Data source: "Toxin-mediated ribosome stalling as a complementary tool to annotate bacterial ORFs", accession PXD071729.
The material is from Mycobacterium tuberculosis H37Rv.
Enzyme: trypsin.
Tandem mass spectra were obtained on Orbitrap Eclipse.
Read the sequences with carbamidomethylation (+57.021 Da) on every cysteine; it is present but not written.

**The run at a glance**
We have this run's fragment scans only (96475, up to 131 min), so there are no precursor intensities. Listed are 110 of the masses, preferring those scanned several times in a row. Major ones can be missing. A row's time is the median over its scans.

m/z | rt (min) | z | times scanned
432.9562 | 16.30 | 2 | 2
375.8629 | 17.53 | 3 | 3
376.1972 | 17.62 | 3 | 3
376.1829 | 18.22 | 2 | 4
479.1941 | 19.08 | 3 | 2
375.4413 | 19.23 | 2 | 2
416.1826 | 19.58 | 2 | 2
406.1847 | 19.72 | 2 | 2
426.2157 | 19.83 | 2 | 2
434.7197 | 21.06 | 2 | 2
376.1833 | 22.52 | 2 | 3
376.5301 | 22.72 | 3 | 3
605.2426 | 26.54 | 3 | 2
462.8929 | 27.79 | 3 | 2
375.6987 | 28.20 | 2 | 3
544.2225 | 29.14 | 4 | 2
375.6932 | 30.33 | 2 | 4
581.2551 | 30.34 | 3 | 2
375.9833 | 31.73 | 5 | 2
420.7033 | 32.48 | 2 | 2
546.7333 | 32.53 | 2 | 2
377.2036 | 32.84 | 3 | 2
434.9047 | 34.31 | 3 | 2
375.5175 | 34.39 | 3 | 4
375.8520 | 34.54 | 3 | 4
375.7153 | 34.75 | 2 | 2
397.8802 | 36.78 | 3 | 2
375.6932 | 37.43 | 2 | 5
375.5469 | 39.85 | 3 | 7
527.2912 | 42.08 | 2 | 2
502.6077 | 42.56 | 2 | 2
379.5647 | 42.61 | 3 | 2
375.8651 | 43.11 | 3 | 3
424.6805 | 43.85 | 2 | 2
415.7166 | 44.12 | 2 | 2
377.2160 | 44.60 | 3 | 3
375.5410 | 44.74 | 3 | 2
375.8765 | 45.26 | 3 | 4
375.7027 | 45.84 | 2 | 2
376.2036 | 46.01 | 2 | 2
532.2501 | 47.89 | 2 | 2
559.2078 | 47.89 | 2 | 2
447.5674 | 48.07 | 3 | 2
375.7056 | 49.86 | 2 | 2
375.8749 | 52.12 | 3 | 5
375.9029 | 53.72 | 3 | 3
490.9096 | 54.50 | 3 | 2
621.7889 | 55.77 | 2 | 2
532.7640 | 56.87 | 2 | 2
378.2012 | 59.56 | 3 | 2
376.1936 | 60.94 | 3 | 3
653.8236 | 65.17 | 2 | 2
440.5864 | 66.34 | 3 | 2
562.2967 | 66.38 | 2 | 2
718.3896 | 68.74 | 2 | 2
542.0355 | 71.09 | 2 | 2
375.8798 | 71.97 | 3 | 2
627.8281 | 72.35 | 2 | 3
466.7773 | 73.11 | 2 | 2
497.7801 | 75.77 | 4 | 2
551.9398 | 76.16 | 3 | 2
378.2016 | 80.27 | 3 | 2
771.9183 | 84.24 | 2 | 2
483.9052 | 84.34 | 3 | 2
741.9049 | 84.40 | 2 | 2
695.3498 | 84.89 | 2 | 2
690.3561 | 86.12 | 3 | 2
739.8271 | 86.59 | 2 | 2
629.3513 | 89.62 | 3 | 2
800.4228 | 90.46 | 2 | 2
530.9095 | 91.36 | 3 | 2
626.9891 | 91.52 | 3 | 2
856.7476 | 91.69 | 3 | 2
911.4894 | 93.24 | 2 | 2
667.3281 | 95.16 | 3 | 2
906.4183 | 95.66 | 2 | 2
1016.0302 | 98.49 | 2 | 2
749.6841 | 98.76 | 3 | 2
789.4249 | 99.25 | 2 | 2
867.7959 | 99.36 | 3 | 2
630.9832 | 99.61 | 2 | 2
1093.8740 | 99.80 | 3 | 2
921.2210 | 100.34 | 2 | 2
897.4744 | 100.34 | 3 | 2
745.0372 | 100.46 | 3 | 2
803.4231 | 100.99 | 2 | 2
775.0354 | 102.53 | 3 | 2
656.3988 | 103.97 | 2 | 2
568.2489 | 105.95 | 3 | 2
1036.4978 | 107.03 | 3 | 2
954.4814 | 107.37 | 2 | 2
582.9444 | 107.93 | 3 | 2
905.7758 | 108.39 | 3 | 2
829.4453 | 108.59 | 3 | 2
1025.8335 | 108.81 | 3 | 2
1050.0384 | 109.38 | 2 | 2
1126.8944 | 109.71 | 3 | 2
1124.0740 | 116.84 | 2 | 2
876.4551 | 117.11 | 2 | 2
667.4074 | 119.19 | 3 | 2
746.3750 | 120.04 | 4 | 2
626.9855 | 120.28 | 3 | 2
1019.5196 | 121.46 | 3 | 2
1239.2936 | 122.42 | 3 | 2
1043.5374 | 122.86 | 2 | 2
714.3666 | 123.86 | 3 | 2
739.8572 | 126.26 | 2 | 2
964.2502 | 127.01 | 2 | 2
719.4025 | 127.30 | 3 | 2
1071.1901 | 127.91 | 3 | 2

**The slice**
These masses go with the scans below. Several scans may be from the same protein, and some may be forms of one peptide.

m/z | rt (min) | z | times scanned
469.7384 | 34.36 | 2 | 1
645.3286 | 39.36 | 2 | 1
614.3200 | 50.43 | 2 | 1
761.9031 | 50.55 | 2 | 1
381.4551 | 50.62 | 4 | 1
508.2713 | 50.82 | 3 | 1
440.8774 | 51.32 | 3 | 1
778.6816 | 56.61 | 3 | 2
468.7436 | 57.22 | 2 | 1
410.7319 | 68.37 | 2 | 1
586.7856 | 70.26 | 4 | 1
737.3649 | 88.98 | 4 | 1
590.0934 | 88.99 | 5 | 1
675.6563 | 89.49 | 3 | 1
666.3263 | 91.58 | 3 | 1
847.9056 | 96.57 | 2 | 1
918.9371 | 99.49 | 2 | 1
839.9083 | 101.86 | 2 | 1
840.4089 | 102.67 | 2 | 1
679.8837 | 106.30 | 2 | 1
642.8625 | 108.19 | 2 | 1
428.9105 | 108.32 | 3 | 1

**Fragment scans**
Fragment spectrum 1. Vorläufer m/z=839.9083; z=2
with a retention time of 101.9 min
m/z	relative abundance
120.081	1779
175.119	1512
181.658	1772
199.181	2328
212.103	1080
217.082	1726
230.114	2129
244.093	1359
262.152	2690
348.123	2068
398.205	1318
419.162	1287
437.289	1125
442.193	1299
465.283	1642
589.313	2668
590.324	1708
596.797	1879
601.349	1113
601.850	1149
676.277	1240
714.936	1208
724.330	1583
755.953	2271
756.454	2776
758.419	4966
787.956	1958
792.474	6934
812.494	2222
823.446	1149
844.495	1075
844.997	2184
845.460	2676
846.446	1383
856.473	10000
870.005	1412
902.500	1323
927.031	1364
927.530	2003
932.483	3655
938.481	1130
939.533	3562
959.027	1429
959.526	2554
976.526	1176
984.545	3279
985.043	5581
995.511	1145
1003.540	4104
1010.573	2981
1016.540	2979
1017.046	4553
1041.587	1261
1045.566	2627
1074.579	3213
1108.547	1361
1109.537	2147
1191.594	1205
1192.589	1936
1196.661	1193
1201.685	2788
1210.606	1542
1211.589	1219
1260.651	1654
Peptide: SEMAWAFPAVPM[Oxidation]VAR
Confidence: confident
From: GCN5-related N-acetyltransferase (Rv0730, I6XW38)
Fragment annotation: 120.081 imm(F); 175.119 y_1; 217.082 b_2; 348.123 b_3; 419.162 b_4; 589.313 y_5; 676.277 b_6; 792.474 y_8-CH4SO; 856.473 y_8; 1003.540 y_9; 1010.573 y_10-CH4SO; 1074.579 y_10; 1196.661 y_11-CH4SO; 1260.651 y_11

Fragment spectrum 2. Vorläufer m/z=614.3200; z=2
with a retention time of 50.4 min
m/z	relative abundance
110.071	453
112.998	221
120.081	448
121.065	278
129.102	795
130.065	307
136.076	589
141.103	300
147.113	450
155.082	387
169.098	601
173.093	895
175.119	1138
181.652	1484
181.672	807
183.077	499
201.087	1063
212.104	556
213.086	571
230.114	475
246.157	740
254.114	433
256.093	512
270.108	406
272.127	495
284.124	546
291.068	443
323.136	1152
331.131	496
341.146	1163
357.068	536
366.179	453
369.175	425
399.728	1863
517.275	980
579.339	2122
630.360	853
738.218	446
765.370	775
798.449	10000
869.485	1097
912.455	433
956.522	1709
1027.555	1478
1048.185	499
Peptide: EAASAPALAEAAR
Confidence: confident
From: Probable conserved proline rich membrane protein (Rv2164c, O06213)
Fragment annotation: 141.103 internal AP-CO; 169.098 internal AP; 173.093 a_2; 175.119 y_1; 183.077 b_2-H2O; 201.087 b_2; 212.104 internal AAS-H2O; 230.114 internal AAS; 246.157 y_2; 254.114 b_3-H2O; 272.127 b_3; 341.146 b_4-H2O; 399.728 y_8²⁺; 517.275 y_5; 630.360 y_6; 798.449 y_8; 869.485 y_9; 956.522 y_10; 1027.555 y_11

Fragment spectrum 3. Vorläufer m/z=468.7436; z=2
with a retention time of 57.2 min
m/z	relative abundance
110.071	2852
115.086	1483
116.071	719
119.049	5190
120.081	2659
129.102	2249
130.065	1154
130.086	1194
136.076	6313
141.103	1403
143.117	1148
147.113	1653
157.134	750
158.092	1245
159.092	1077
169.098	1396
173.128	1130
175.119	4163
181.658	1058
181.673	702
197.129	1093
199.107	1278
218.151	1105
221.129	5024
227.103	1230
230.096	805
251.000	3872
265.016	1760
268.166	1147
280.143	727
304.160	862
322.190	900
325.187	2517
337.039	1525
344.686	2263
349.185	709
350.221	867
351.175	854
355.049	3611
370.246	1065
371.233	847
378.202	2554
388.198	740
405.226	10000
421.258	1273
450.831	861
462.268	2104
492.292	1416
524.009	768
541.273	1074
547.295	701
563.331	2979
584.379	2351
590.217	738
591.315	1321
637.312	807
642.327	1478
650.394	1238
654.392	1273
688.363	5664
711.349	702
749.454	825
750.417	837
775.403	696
Peptide: TFPEISSR
Confidence: probable
From: Conserved protein (Rv1977, O53978)
Fragment annotation: 120.081 imm(F); 158.092 y_1-NH3; 175.119 y_1; 221.129 a_2; 344.686 y_6²⁺; 349.185 y_3; 462.268 y_4; 591.315 y_5; 688.363 y_6
Probably mixed in: VIHAAAPCPVQIK [z=3] - 147.113 y_1; 350.221 b_3; 421.258 b_4; 492.292 b_5; 563.331 b_6; 584.379 y_5

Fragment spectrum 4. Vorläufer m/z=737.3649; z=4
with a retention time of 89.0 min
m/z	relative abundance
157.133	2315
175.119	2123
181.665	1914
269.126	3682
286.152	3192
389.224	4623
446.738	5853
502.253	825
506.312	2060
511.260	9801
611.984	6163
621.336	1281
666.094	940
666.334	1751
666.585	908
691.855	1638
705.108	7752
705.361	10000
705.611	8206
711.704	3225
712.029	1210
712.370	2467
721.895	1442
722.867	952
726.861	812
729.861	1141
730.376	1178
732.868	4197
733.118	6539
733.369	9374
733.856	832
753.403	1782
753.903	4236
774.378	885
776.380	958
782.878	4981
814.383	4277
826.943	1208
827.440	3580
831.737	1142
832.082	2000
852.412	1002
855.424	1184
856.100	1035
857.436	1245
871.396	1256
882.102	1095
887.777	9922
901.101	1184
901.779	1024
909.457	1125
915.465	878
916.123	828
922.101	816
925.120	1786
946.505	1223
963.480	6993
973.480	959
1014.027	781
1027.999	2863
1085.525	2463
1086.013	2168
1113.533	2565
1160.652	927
Peptide: ERPASSGEGLELRPFSPDEDRDIFAR
Confidence: confident
From: GCN5-related N-acetyltransferase (Rv0730, I6XW38)
Fragment annotation: 175.119 y_1; 269.126 b_2-NH3; 286.152 b_2; 389.224 y_6²⁺; 446.738 y_7²⁺; 502.253 y_8-H2O²⁺; 506.312 y_4; 511.260 y_8²⁺; 611.984 y_15³⁺; 621.336 y_5; 691.855 b_13²⁺; 705.108 y_25⁴⁺; 705.361 y_25⁴⁺ M+1; 705.611 y_25⁴⁺ M+2; 711.704 y_18³⁺; 732.868 parent-H2O⁴⁺; 733.118 parent-NH3⁴⁺; 733.369 parent-NH3⁴⁺ M+1; 774.378 y_13-NH3²⁺; 782.878 y_13²⁺; 814.383 b_8; 831.737 y_22³⁺; 852.412 y_14-NH3²⁺; 855.424 y_23³⁺; 857.436 b_16²⁺; 871.396 b_9; 887.777 y_24³⁺; 901.101 b_24³⁺; 963.480 b_18²⁺; 973.480 y_16-NH3²⁺; 1027.999 b_19²⁺; 1085.525 b_20²⁺; 1113.533 b_11

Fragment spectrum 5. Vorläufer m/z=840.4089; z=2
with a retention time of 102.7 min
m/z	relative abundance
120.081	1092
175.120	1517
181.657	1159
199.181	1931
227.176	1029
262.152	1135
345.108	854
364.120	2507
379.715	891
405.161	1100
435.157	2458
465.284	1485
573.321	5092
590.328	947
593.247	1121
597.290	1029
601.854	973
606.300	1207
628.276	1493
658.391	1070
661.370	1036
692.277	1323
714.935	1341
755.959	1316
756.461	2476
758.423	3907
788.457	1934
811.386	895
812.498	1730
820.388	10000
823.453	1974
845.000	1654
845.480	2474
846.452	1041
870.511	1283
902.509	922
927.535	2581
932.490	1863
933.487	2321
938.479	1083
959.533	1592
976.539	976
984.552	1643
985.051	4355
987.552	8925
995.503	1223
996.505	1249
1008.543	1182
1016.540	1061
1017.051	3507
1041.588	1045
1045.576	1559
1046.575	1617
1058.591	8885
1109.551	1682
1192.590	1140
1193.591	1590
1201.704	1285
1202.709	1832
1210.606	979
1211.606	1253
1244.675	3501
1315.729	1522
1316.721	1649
Peptide: SEM[Oxidation]AWAFPAVPMVAR via the M+1 peak
Confidence: probable
From: GCN5-related N-acetyltransferase (Rv0730, I6XW38)
Fragment annotation: 120.081 imm(F); 175.120 y_1; 364.120 b_3; 405.161 internal M[Oxidation]AW; 435.157 b_4; 573.321 y_5; 628.276 b_6-CH4SO; 692.277 b_6; 823.453 y_8-NH3; 987.552 y_9; 1058.591 y_10; 1244.675 y_11

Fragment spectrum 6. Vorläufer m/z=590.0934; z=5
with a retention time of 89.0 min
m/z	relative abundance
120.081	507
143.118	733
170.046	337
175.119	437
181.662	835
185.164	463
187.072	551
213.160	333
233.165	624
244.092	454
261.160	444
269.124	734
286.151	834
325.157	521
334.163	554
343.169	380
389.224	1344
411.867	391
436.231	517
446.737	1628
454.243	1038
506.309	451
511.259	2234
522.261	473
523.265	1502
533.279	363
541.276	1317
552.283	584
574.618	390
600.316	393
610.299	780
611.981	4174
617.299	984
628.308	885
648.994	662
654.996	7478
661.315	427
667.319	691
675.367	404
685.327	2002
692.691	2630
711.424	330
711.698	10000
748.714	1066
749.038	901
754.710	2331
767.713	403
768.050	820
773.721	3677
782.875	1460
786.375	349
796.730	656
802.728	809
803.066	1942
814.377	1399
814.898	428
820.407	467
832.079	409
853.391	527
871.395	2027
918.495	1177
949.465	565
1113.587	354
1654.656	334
Same neutral mass as scan 4, in a different charge state and at about the same time. Recurring here: scan 4's y_1, y_4, y_6²⁺, y_7²⁺, y_8²⁺, y_13²⁺, y_15³⁺ and y_18³⁺.
Peptide: ERPASSGEGLELRPFSPDEDRDIFAR
Confidence: confident
From: GCN5-related N-acetyltransferase (Rv0730, I6XW38)
Fragment annotation: 120.081 imm(F); 175.119 y_1; 187.072 internal GE; 233.165 internal IF-CO; 244.092 internal GEG; 261.160 internal IF; 269.124 b_2-NH3; 286.151 b_2; 334.163 b_7-H2O²⁺; 343.169 b_7²⁺; 389.224 y_6²⁺; 411.867 y_10³⁺; 436.231 b_4-H2O; 446.737 y_7²⁺; 454.243 b_4; 506.309 y_4; 511.259 y_8²⁺; 523.265 b_5-H2O; 541.276 b_5; 600.316 a_6; 610.299 b_6-H2O; 611.981 y_15³⁺; 617.299 y_10²⁺; 628.308 b_6; 654.996 y_16³⁺; 667.319 b_7-H2O; 685.327 b_7; 692.691 y_17³⁺; 711.698 y_18³⁺; 754.710 y_19³⁺; 773.721 y_20³⁺; 782.875 y_13²⁺; 786.375 a_8; 802.728 y_21³⁺; 803.066 y_21³⁺ M+1; 814.377 b_8; 853.391 b_9-H2O; 871.395 b_9

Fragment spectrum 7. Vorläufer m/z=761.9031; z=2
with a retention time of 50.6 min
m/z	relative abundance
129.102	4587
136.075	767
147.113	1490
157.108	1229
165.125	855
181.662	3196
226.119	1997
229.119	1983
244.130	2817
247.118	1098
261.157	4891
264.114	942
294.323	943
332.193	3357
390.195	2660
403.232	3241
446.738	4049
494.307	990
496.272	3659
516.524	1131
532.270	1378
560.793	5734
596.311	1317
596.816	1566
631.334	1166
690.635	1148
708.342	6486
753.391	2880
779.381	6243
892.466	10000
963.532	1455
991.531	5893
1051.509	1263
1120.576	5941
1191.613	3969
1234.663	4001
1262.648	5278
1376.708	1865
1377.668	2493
Peptide: RHEVADAIVEAANK
Confidence: confident
From: GCN5-related N-acetyltransferase (Rv0730, I6XW38)
Fragment annotation: 129.102 y_1-H2O; 147.113 y_1; 229.119 internal EV; 244.130 y_2-NH3; 261.157 y_2; 332.193 y_3; 390.195 b_7²⁺; 403.232 y_4; 446.738 b_8²⁺; 496.272 b_9²⁺; 532.270 y_5; 560.793 b_10²⁺; 596.311 b_11²⁺; 596.816 b_11²⁺ M+1; 631.334 y_6; 708.342 b_6; 753.391 parent-NH3²⁺; 779.381 b_7; 892.466 b_8; 963.532 a_9; 991.531 b_9; 1120.576 b_10; 1191.613 b_11; 1234.663 a_12; 1262.648 b_12; 1376.708 b_13

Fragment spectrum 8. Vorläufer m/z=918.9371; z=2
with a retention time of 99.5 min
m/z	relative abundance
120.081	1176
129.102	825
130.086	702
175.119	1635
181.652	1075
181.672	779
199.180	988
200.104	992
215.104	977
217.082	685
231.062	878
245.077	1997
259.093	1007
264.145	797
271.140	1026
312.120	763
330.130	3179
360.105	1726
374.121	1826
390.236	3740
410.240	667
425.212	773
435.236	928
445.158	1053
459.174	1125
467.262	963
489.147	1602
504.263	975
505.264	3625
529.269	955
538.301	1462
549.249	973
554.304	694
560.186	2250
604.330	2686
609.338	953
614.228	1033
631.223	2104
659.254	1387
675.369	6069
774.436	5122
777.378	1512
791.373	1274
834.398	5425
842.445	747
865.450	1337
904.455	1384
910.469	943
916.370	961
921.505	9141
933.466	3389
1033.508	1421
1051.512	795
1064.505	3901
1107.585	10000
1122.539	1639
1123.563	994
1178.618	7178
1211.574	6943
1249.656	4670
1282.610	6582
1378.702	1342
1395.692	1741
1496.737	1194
Peptide: VDDEEAAWFVAVDSGVK
Confidence: confident
From: GCN5-related N-acetyltransferase (Rv0730, I6XW38)
Fragment annotation: 120.081 imm(F); 129.102 y_1-H2O; 130.086 y_1-NH3; 215.104 b_2; 217.082 internal DE-CO; 231.062 internal DD; 245.077 internal DE; 259.093 internal EE; 312.120 b_3-H2O; 330.130 b_3; 360.105 internal DDE; 374.121 internal DEE; 390.236 y_4; 445.158 internal DEEA; 459.174 b_4; 489.147 internal DDEE; 504.263 internal AWFV; 505.264 y_5; 604.330 y_6; 659.254 b_6; 675.369 y_7; 774.436 y_8; 916.370 b_8; 921.505 y_9; 1107.585 y_10; 1178.618 y_11; 1249.656 y_12; 1378.702 y_13

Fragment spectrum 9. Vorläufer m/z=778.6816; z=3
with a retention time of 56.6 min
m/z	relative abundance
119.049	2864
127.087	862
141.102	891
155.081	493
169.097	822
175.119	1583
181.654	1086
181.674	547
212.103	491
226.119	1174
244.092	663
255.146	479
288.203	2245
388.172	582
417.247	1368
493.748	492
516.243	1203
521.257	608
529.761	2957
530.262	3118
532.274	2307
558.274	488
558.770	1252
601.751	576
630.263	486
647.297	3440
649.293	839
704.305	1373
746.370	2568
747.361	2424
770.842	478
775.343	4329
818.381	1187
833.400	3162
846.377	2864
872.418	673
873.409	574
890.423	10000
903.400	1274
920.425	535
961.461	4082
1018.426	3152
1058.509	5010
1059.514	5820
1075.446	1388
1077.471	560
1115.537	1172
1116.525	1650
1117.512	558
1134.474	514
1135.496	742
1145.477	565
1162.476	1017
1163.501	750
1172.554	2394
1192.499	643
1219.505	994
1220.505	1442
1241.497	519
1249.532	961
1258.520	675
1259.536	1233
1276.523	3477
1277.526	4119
Peptide: RTEEMGAAGDGSGGPAGSVDDEIR
Confidence: confident
From: GCN5-related N-acetyltransferase (Rv0730, I6XW38)
Fragment annotation: 127.087 internal GP-CO; 141.102 internal PA-CO; 155.081 internal GP; 169.097 internal PA; 175.119 y_1; 212.103 internal GGP; 226.119 internal GPA; 244.092 internal AGD; 288.203 y_2; 388.172 b_7²⁺; 417.247 y_3; 516.243 b_4; 529.761 y_10²⁺; 530.262 y_10²⁺ M+1; 532.274 y_4; 558.274 y_11²⁺; 630.263 b_5-NH3; 647.297 y_5; 704.305 b_6; 746.370 y_6; 775.343 b_7; 818.381 a_8; 833.400 y_7; 846.377 b_8; 872.418 y_8-H2O; 890.423 y_8; 903.400 b_9; 961.461 y_9; 1018.426 b_10; 1058.509 y_10; 1059.514 y_10 M+1; 1075.446 b_11; 1115.537 y_11; 1162.476 b_12; 1172.554 y_12; 1219.505 b_13; 1220.505 b_13 M+1; 1258.520 b_14-H2O; 1276.523 b_14; 1277.526 b_14 M+1

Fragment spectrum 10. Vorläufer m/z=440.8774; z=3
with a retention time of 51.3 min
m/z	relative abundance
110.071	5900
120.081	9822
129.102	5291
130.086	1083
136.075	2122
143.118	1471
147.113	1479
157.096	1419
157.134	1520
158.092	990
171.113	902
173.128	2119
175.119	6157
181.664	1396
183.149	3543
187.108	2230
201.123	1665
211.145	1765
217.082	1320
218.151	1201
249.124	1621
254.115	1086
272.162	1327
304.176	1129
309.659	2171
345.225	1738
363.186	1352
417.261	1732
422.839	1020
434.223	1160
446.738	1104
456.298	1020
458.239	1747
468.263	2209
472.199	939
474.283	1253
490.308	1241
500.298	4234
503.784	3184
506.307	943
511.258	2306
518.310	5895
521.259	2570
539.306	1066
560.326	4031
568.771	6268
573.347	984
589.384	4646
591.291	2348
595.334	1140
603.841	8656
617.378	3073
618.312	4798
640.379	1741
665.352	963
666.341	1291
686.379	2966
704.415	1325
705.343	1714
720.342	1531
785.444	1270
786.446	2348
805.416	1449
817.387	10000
Against scan 4, this peptide measures about 1625.82 Da lighter. Recurring here: scan 4's y_1, y_4, y_7²⁺ and y_8²⁺.
Peptide: SPDEDRDIFAR
Confidence: probable
From: GCN5-related N-acetyltransferase (Rv0730, I6XW38)
Fragment annotation: 120.081 imm(F); 157.096 a_2; 158.092 y_1-NH3; 175.119 y_1; 446.738 y_7²⁺; 506.307 y_4; 511.258 y_8²⁺; 568.771 y_9²⁺

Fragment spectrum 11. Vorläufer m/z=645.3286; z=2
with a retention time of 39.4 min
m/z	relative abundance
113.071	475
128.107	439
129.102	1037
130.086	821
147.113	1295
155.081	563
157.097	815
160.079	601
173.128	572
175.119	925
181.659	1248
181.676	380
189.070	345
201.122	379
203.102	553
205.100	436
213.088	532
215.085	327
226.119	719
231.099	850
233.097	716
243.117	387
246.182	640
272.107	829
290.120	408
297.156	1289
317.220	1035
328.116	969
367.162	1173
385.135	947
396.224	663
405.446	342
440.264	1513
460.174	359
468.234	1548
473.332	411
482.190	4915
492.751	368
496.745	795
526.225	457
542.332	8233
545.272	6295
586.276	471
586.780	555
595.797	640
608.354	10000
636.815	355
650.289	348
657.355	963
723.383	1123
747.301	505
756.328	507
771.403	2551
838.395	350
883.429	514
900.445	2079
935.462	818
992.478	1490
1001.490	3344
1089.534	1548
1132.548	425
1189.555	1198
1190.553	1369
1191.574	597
Peptide: VTPGPDDPAPPAR
Confidence: confident
From: Probable conserved proline rich membrane protein (Rv2164c, O06213)
Fragment annotation: 173.128 a_2; 175.119 y_1; 201.122 b_2; 328.116 internal PDD; 367.162 internal PGPD; 385.135 internal GPDD; 440.264 y_4; 468.234 y_9²⁺; 482.190 internal PGPDD; 496.745 y_10²⁺; 545.272 y_11²⁺; 595.797 y_12²⁺; 608.354 y_6; 636.815 parent-NH3²⁺; 723.383 y_7; 935.462 y_9; 992.478 y_10; 1089.534 y_11
Probably mixed in: VGMTENDPQAVK [z=2] - 147.113 y_1; 157.097 b_2; 246.182 y_2; 317.220 y_3; 542.332 y_5; 657.355 y_6; 747.301 b_7; 771.403 y_7; 900.445 y_8; 1001.490 y_9; 1189.555 y_11

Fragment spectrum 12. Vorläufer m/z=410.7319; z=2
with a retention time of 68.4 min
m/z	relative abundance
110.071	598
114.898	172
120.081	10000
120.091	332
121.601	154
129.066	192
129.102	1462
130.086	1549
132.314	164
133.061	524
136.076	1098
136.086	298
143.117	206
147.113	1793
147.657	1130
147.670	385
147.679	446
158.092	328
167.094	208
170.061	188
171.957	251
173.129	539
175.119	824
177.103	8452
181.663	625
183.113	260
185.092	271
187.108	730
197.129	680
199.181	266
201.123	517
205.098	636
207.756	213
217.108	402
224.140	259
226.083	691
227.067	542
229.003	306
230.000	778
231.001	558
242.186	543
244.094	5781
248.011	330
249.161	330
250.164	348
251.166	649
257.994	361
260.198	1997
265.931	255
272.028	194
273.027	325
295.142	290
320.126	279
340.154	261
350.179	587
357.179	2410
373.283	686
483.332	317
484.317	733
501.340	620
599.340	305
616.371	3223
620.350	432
Peptide: GFDQILK
Confidence: confident
From: Conserved protein (Rv1977, O53978)
Fragment annotation: 120.081 imm(F); 129.102 y_1-H2O; 130.086 y_1-NH3; 147.113 y_1; 177.103 a_2; 205.098 b_2; 242.186 y_2-H2O; 244.094 internal DQ; 260.198 y_2; 320.126 b_3; 357.179 internal DQI; 373.283 y_3; 483.332 y_4-H2O; 484.317 y_4-NH3; 501.340 y_4; 599.340 y_5-NH3; 616.371 y_5

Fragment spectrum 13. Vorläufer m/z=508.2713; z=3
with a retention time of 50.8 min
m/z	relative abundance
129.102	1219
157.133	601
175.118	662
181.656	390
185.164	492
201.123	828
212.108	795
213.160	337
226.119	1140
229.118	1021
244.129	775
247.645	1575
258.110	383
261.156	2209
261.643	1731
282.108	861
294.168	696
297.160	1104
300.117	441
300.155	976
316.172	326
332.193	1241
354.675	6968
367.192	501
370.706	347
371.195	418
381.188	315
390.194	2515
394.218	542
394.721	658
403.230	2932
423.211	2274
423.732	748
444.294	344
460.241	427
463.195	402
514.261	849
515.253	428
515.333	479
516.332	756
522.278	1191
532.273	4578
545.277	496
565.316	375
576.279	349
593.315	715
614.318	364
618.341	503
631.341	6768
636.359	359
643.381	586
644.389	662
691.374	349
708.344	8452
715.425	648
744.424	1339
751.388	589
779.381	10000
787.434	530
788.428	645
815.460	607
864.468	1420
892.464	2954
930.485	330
Same neutral mass as scan 7, at another charge and at about the same time. Shared peaks include that scan's b_7, b_7²⁺, b_8, y_2, y_3, y_4, y_5 and y_6.
Peptide: RHEVADAIVEAANK
Confidence: confident
From: GCN5-related N-acetyltransferase (Rv0730, I6XW38)
Fragment annotation: 129.102 y_1-H2O; 185.164 internal IV-CO; 201.123 internal EV-CO; 212.108 b_3²⁺; 213.160 internal IV; 229.118 internal EV; 244.129 y_2-NH3; 258.110 internal ADA; 261.156 y_2; 261.643 b_4²⁺; 294.168 b_2; 297.160 b_5²⁺; 300.155 internal EVA; 316.172 y_6²⁺; 332.193 y_3; 354.675 b_6²⁺; 371.195 internal ADAI; 381.188 b_7-H2O²⁺; 390.194 b_7²⁺; 403.230 y_4; 423.211 b_3; 514.261 y_5-H2O; 522.278 b_4; 532.273 y_5; 593.315 b_5; 614.318 y_6-NH3; 631.341 y_6; 708.344 b_6; 744.424 y_7; 751.388 a_7; 779.381 b_7; 815.460 y_8; 864.468 a_8; 892.464 b_8; 930.485 y_9

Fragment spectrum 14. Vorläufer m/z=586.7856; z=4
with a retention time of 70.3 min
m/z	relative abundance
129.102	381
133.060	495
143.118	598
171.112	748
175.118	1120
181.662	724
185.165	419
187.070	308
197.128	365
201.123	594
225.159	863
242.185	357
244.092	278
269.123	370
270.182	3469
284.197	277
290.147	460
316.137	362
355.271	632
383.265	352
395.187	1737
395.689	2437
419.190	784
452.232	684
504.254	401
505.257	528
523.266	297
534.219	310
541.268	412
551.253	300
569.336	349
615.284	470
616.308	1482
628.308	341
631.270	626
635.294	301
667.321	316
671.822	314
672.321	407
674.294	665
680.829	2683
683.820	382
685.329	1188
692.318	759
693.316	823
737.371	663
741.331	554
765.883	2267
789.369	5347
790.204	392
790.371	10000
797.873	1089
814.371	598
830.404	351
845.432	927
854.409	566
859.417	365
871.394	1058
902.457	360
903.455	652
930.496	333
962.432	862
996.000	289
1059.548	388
Compared with scan 4, this peptide measures about 602.32 Da lighter. Recurring here: that scan's b_8, b_9 and y_1.
Peptide: ERPASSGEGLELRPFSPDEDR
Confidence: confident
From: GCN5-related N-acetyltransferase (Rv0730, I6XW38)
Fragment annotation: 175.118 y_1; 244.092 internal GEG; 269.123 b_2-NH3; 290.147 y_2; 316.137 y_5²⁺; 419.190 y_3; 523.266 b_5-H2O; 534.219 y_4; 551.253 y_9-NH3²⁺; 616.308 y_10²⁺; 628.308 b_6; 631.270 y_5; 667.321 b_7-H2O; 671.822 y_11-H2O²⁺; 672.321 y_11-NH3²⁺; 680.829 y_11²⁺; 685.329 b_7; 737.371 y_12²⁺; 765.883 y_13²⁺; 814.371 b_8; 830.404 y_14²⁺; 871.394 b_9; 962.432 y_8
Probably mixed in: LGVLPGMGGSQR [z=2] - 171.112 b_2; 270.182 b_3; 383.265 b_4; 504.254 y_5; 635.294 y_6; 692.318 y_7; 789.369 y_8; 902.457 y_9

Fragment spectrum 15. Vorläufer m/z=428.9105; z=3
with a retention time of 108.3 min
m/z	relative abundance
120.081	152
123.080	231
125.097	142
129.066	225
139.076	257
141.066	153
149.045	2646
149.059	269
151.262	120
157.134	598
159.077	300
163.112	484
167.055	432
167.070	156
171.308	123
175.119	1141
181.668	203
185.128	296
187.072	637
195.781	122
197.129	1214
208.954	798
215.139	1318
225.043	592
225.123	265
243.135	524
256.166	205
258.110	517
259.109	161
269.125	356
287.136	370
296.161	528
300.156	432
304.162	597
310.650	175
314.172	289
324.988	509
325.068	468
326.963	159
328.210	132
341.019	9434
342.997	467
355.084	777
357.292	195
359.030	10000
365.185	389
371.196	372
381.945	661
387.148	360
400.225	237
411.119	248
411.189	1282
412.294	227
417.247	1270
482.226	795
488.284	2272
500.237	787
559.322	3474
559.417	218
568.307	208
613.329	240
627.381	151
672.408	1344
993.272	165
Peptide: EIADALLAALER
Confidence: confident
From: GCN5-related N-acetyltransferase (Rv0730, I6XW38)
Fragment annotation: 175.119 y_1; 215.139 a_2; 225.123 b_2-H2O; 243.135 b_2; 256.166 internal LAA; 258.110 internal ADA; 287.136 y_2-NH3; 296.161 b_3-H2O; 300.156 internal IAD; 304.162 y_2; 314.172 b_3; 371.196 internal IADA; 400.225 y_3-NH3; 411.189 b_4-H2O; 417.247 y_3; 482.226 b_5-H2O; 488.284 y_4; 500.237 b_5; 559.322 y_5; 672.408 y_6

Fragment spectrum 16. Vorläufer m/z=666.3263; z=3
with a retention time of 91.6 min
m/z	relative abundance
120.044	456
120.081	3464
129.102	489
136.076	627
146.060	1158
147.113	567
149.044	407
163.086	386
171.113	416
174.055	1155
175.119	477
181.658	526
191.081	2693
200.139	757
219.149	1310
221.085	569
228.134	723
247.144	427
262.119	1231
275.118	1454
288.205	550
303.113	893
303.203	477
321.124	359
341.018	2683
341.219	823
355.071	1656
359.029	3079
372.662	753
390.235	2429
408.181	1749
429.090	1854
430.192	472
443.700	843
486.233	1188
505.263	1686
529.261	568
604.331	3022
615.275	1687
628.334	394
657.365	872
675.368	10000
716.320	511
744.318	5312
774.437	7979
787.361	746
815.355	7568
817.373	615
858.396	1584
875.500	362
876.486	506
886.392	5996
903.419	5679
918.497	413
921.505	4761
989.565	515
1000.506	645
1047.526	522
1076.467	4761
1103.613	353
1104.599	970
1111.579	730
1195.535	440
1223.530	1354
Compared with scan 8, this peptide measures about 160.10 Da heavier. Shared peaks include scan 8's y_4, y_5, y_6, y_7, y_8 and y_9. Moved by the same mass: that scan's b_8 to 1076.467 (b_9 here).
Peptide: RVDDEEAAW[Trp->Kynurenin]FVAVDSGVK
Confidence: probable
From: GCN5-related N-acetyltransferase (Rv0730, I6XW38)
Fragment annotation: 120.081 b_2-NH3²⁺; 129.102 y_1-H2O; 147.113 y_1; 171.113 internal VA; 219.149 internal FV-CO; 247.144 internal FV; 262.119 internal AW[Trp->Kynurenin]; 303.203 y_3; 372.662 b_6²⁺; 390.235 y_4; 408.181 b_7²⁺; 443.700 b_8²⁺; 486.233 b_4; 505.263 y_5; 604.331 y_6; 615.275 b_5; 657.365 y_7-H2O; 675.368 y_7; 716.320 a_6; 744.318 b_6; 774.437 y_8; 787.361 a_7; 815.355 b_7; 858.396 a_8; 886.392 b_8; 921.505 y_9; 1076.467 b_9; 1111.579 y_10; 1195.535 a_10; 1223.530 b_10

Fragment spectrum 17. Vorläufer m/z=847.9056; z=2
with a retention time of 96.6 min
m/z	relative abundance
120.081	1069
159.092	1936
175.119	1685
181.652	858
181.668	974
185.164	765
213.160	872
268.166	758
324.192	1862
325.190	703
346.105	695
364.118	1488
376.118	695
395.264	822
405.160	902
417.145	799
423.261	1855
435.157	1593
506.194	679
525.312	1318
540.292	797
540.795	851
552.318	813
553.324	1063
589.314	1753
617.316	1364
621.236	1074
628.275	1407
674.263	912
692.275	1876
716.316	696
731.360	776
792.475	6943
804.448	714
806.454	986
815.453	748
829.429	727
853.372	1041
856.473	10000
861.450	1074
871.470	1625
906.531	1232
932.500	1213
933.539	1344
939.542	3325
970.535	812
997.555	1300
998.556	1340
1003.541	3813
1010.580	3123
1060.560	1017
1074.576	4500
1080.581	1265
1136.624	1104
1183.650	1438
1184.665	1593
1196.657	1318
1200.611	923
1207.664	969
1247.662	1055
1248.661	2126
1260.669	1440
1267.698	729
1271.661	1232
Compared with scan 1, the neutral mass is about 15.99 Da heavier. Shared peaks include that scan's y_1, y_5, y_8, y_9, y_10 and y_11. Shifted by that mass: that scan's b_3 to 364.118, b_4 to 435.157, b_6 to 692.275.
Peptide: SEM[Oxidation]AWAFPAVPM[Oxidation]VAR
Confidence: confident
From: GCN5-related N-acetyltransferase (Rv0730, I6XW38)
Fragment annotation: 120.081 imm(F); 159.092 imm(W); 175.119 y_1; 268.166 internal PAV; 346.105 b_3-H2O; 364.118 b_3; 405.160 internal M[Oxidation]AW; 417.145 b_4-H2O; 435.157 b_4; 525.312 y_5-CH4SO; 589.314 y_5; 621.236 b_5; 628.275 b_6-CH4SO; 674.263 b_6-H2O; 692.275 b_6; 731.360 y_13-NH3²⁺; 792.475 y_8-CH4SO; 856.473 y_8; 939.542 y_9-CH4SO; 1003.541 y_9; 1010.580 y_10-CH4SO; 1074.576 y_10; 1196.657 y_11-CH4SO; 1260.669 y_11; 1267.698 y_12-CH4SO

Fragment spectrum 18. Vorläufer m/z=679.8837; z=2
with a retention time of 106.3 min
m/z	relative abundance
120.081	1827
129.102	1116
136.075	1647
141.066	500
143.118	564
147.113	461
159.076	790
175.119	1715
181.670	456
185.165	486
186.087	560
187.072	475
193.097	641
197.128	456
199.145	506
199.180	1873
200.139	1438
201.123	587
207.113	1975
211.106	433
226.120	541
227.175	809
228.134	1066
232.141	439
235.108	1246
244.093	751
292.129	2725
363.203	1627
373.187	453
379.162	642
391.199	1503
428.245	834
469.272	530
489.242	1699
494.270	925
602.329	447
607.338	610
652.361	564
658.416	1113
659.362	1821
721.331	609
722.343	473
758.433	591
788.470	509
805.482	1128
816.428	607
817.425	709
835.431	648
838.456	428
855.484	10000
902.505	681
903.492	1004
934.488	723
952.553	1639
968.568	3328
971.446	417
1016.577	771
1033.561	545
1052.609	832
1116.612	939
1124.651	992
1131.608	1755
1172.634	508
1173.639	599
Peptide: SFGVLPVGGWALR
Confidence: confident
From: Conserved protein (Rv1977, O53978)
Fragment annotation: 120.081 imm(F); 175.119 y_1; 197.128 internal PV; 207.113 a_2; 235.108 b_2; 292.129 b_3; 363.203 a_4; 373.187 b_4-H2O; 391.199 b_4; 428.245 y_8²⁺; 659.362 y_6; 758.433 y_7; 838.456 y_8-NH3; 855.484 y_8; 968.568 y_9; 1124.651 y_11

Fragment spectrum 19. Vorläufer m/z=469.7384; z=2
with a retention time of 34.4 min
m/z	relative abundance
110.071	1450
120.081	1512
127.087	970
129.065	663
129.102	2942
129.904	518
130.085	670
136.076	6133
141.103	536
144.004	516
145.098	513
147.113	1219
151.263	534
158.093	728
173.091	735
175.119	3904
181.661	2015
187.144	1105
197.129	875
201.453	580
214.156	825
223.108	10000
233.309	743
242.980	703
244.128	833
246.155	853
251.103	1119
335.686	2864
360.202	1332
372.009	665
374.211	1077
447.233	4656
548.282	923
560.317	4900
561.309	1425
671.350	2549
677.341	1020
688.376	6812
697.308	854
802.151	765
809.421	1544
Peptide: SYQLSNAR
Confidence: confident
From: Probable conserved proline rich membrane protein (Rv2164c, O06213)
Fragment annotation: 136.076 imm(Y); 158.093 y_1-NH3; 175.119 y_1; 223.108 a_2; 246.155 y_2; 251.103 b_2; 335.686 y_6-H2O²⁺; 360.202 y_3; 447.233 y_4; 560.317 y_5; 671.350 y_6-NH3; 688.376 y_6

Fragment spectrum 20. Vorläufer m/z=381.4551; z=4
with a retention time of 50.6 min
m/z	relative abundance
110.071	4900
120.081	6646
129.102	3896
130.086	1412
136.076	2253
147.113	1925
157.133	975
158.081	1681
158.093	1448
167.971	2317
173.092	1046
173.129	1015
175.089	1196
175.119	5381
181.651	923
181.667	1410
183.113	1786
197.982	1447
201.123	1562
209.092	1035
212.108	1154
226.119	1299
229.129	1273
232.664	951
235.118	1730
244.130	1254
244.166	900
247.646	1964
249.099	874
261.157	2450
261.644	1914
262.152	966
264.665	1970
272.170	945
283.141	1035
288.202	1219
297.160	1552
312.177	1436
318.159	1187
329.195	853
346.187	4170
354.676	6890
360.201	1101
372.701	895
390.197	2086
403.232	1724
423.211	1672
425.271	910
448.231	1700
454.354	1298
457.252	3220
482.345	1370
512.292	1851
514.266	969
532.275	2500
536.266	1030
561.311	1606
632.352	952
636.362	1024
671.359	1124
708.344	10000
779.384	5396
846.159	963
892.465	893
Same neutral mass as scan 7, in a different charge state and at about the same time. The peaks in common include scan 7's b_6, b_7, b_7²⁺, b_8, y_1, y_2, y_4 and y_5.
Peptide: RHEVADAIVEAANK
Confidence: confident
From: GCN5-related N-acetyltransferase (Rv0730, I6XW38)
Fragment annotation: 110.071 imm(H); 129.102 y_1-H2O; 130.086 y_1-NH3; 147.113 y_1; 212.108 b_3²⁺; 244.130 y_2-NH3; 261.157 y_2; 261.644 b_4²⁺; 297.160 b_5²⁺; 354.676 b_6²⁺; 390.197 b_7²⁺; 403.232 y_4; 423.211 b_3; 514.266 y_5-H2O; 532.275 y_5; 708.344 b_6; 779.384 b_7; 892.465 b_8

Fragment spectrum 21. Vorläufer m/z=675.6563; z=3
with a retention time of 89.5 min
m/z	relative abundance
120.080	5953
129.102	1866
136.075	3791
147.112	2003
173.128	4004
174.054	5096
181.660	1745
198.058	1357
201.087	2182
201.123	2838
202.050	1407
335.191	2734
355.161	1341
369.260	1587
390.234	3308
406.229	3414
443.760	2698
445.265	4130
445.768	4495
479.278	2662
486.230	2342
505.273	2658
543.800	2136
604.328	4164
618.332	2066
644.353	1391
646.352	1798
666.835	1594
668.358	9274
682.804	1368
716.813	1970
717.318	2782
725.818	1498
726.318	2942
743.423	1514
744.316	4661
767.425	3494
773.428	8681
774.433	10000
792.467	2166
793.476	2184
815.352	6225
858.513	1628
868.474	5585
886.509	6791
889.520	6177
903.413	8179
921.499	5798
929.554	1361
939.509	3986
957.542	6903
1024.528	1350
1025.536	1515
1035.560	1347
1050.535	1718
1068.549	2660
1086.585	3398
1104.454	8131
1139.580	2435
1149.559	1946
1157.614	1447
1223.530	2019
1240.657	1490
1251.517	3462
Relative to scan 16, the neutral mass is about 27.99 Da heavier. Recurring here: scan 16's b_4, b_6, b_7, y_1, y_4, y_6, y_8 and y_9. Moved by the same mass: scan 16's b_9 to 1104.454, b_10 to 1251.517, y_10 to 1139.580.
Peptide: RVDDEEAAW[Dioxidation]FVAVDSGVK
Confidence: probable
From: GCN5-related N-acetyltransferase (Rv0730, I6XW38)
Fragment annotation: 120.080 b_2-NH3²⁺; 129.102 y_1-H2O; 147.112 y_1; 390.234 y_4; 486.230 b_4; 604.328 y_6; 744.316 b_6; 774.433 y_8; 815.352 b_7; 921.499 y_9; 1104.454 b_9; 1139.580 y_10; 1223.530 a_10; 1251.517 b_10

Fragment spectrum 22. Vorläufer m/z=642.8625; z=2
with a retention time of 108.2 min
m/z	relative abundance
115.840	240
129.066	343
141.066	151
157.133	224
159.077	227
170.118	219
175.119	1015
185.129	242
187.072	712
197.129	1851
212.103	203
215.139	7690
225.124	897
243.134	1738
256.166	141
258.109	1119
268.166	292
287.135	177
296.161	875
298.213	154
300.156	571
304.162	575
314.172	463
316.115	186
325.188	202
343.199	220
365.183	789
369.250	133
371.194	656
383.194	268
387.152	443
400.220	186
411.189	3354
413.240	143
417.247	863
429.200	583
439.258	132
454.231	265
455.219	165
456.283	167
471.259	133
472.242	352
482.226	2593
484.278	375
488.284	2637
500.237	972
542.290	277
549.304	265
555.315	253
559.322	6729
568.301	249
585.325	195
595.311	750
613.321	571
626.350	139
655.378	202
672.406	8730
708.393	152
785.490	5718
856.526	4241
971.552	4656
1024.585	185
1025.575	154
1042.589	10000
Same neutral mass as scan 15, at another charge and at about the same time. The peaks in common include that scan's b_3, b_5, y_1, y_2, y_3, y_4, y_5 and y_6.
Peptide: EIADALLAALER
Confidence: confident
From: GCN5-related N-acetyltransferase (Rv0730, I6XW38)
Fragment annotation: 157.133 internal IA-CO; 159.077 internal AD-CO; 175.119 y_1; 185.129 internal IA; 187.072 internal AD; 215.139 a_2; 225.124 b_2-H2O; 243.134 b_2; 256.166 internal LAA; 258.109 internal ADA; 287.135 y_2-NH3; 296.161 b_3-H2O; 298.213 internal ALL; 300.156 internal IAD; 304.162 y_2; 314.172 b_3; 369.250 internal ALLA; 371.194 internal IADA; 400.220 y_3-NH3; 411.189 b_4-H2O; 413.240 internal DALL; 417.247 y_3; 429.200 b_4; 471.259 y_4-NH3; 472.242 a_5; 482.226 b_5-H2O; 488.284 y_4; 500.237 b_5; 542.290 y_5-NH3; 559.322 y_5; 585.325 a_6; 595.311 b_6-H2O; 613.321 b_6; 655.378 y_6-NH3; 672.406 y_6; 708.393 b_7-H2O; 785.490 y_7; 856.526 y_8; 971.552 y_9; 1024.585 y_10-H2O; 1025.575 y_10-NH3; 1042.589 y_10

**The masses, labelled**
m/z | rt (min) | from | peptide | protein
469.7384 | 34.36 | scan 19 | SYQLSNAR | Probable conserved proline rich membrane protein (O06213)
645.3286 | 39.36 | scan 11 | VTPGPDDPAPPAR | Probable conserved proline rich membrane protein (O06213)
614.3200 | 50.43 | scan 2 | EAASAPALAEAAR | Probable conserved proline rich membrane protein (O06213)
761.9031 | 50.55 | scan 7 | RHEVADAIVEAANK | GCN5-related N-acetyltransferase (I6XW38)
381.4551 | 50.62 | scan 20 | RHEVADAIVEAANK | GCN5-related N-acetyltransferase (I6XW38)
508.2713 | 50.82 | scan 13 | RHEVADAIVEAANK | GCN5-related N-acetyltransferase (I6XW38)
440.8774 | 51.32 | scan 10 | SPDEDRDIFAR | GCN5-related N-acetyltransferase (I6XW38)
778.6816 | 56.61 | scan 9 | RTEEMGAAGDGSGGPAGSVDDEIR | GCN5-related N-acetyltransferase (I6XW38)
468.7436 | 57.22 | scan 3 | TFPEISSR | Conserved protein (O53978)
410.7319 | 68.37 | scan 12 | GFDQILK | Conserved protein (O53978)
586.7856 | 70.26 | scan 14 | ERPASSGEGLELRPFSPDEDR | GCN5-related N-acetyltransferase (I6XW38)
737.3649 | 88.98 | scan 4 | ERPASSGEGLELRPFSPDEDRDIFAR | GCN5-related N-acetyltransferase (I6XW38)
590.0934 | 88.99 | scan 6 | ERPASSGEGLELRPFSPDEDRDIFAR | GCN5-related N-acetyltransferase (I6XW38)
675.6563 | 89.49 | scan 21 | RVDDEEAAW[Dioxidation]FVAVDSGVK | GCN5-related N-acetyltransferase (I6XW38)
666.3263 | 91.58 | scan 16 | RVDDEEAAW[Trp->Kynurenin]FVAVDSGVK | GCN5-related N-acetyltransferase (I6XW38)
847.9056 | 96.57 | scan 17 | SEM[Oxidation]AWAFPAVPM[Oxidation]VAR | GCN5-related N-acetyltransferase (I6XW38)
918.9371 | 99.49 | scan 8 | VDDEEAAWFVAVDSGVK | GCN5-related N-acetyltransferase (I6XW38)
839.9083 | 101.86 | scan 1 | SEMAWAFPAVPM[Oxidation]VAR | GCN5-related N-acetyltransferase (I6XW38)
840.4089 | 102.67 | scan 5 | SEM[Oxidation]AWAFPAVPMVAR via the M+1 peak | GCN5-related N-acetyltransferase (I6XW38)
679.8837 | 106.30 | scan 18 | SFGVLPVGGWALR | Conserved protein (O53978)
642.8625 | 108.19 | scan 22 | EIADALLAALER | GCN5-related N-acetyltransferase (I6XW38)
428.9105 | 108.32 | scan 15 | EIADALLAALER | GCN5-related N-acetyltransferase (I6XW38)

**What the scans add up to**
- Scans 1, 4, 5, 6, 7, 8, 9, 10, 13, 14, 15, 16, 17, 20, 21 and 22: 9 peptides of GCN5-related N-acetyltransferase (Rv0730, I6XW38). These scans cover residues 26-51, 105-154, 159-176 and 214-228 of its 242 residues.
- Scans 2, 11 and 19: 3 peptides of Probable conserved proline rich membrane protein (Rv2164c, O06213). These scans cover residues 150-157, 176-188 and 251-263 of its 384 residues.
- Scans 3, 12 and 18: 3 peptides of Conserved protein (Rv1977, O53978). These scans cover residues 11-18, 37-43 and 158-170 of its 348 residues.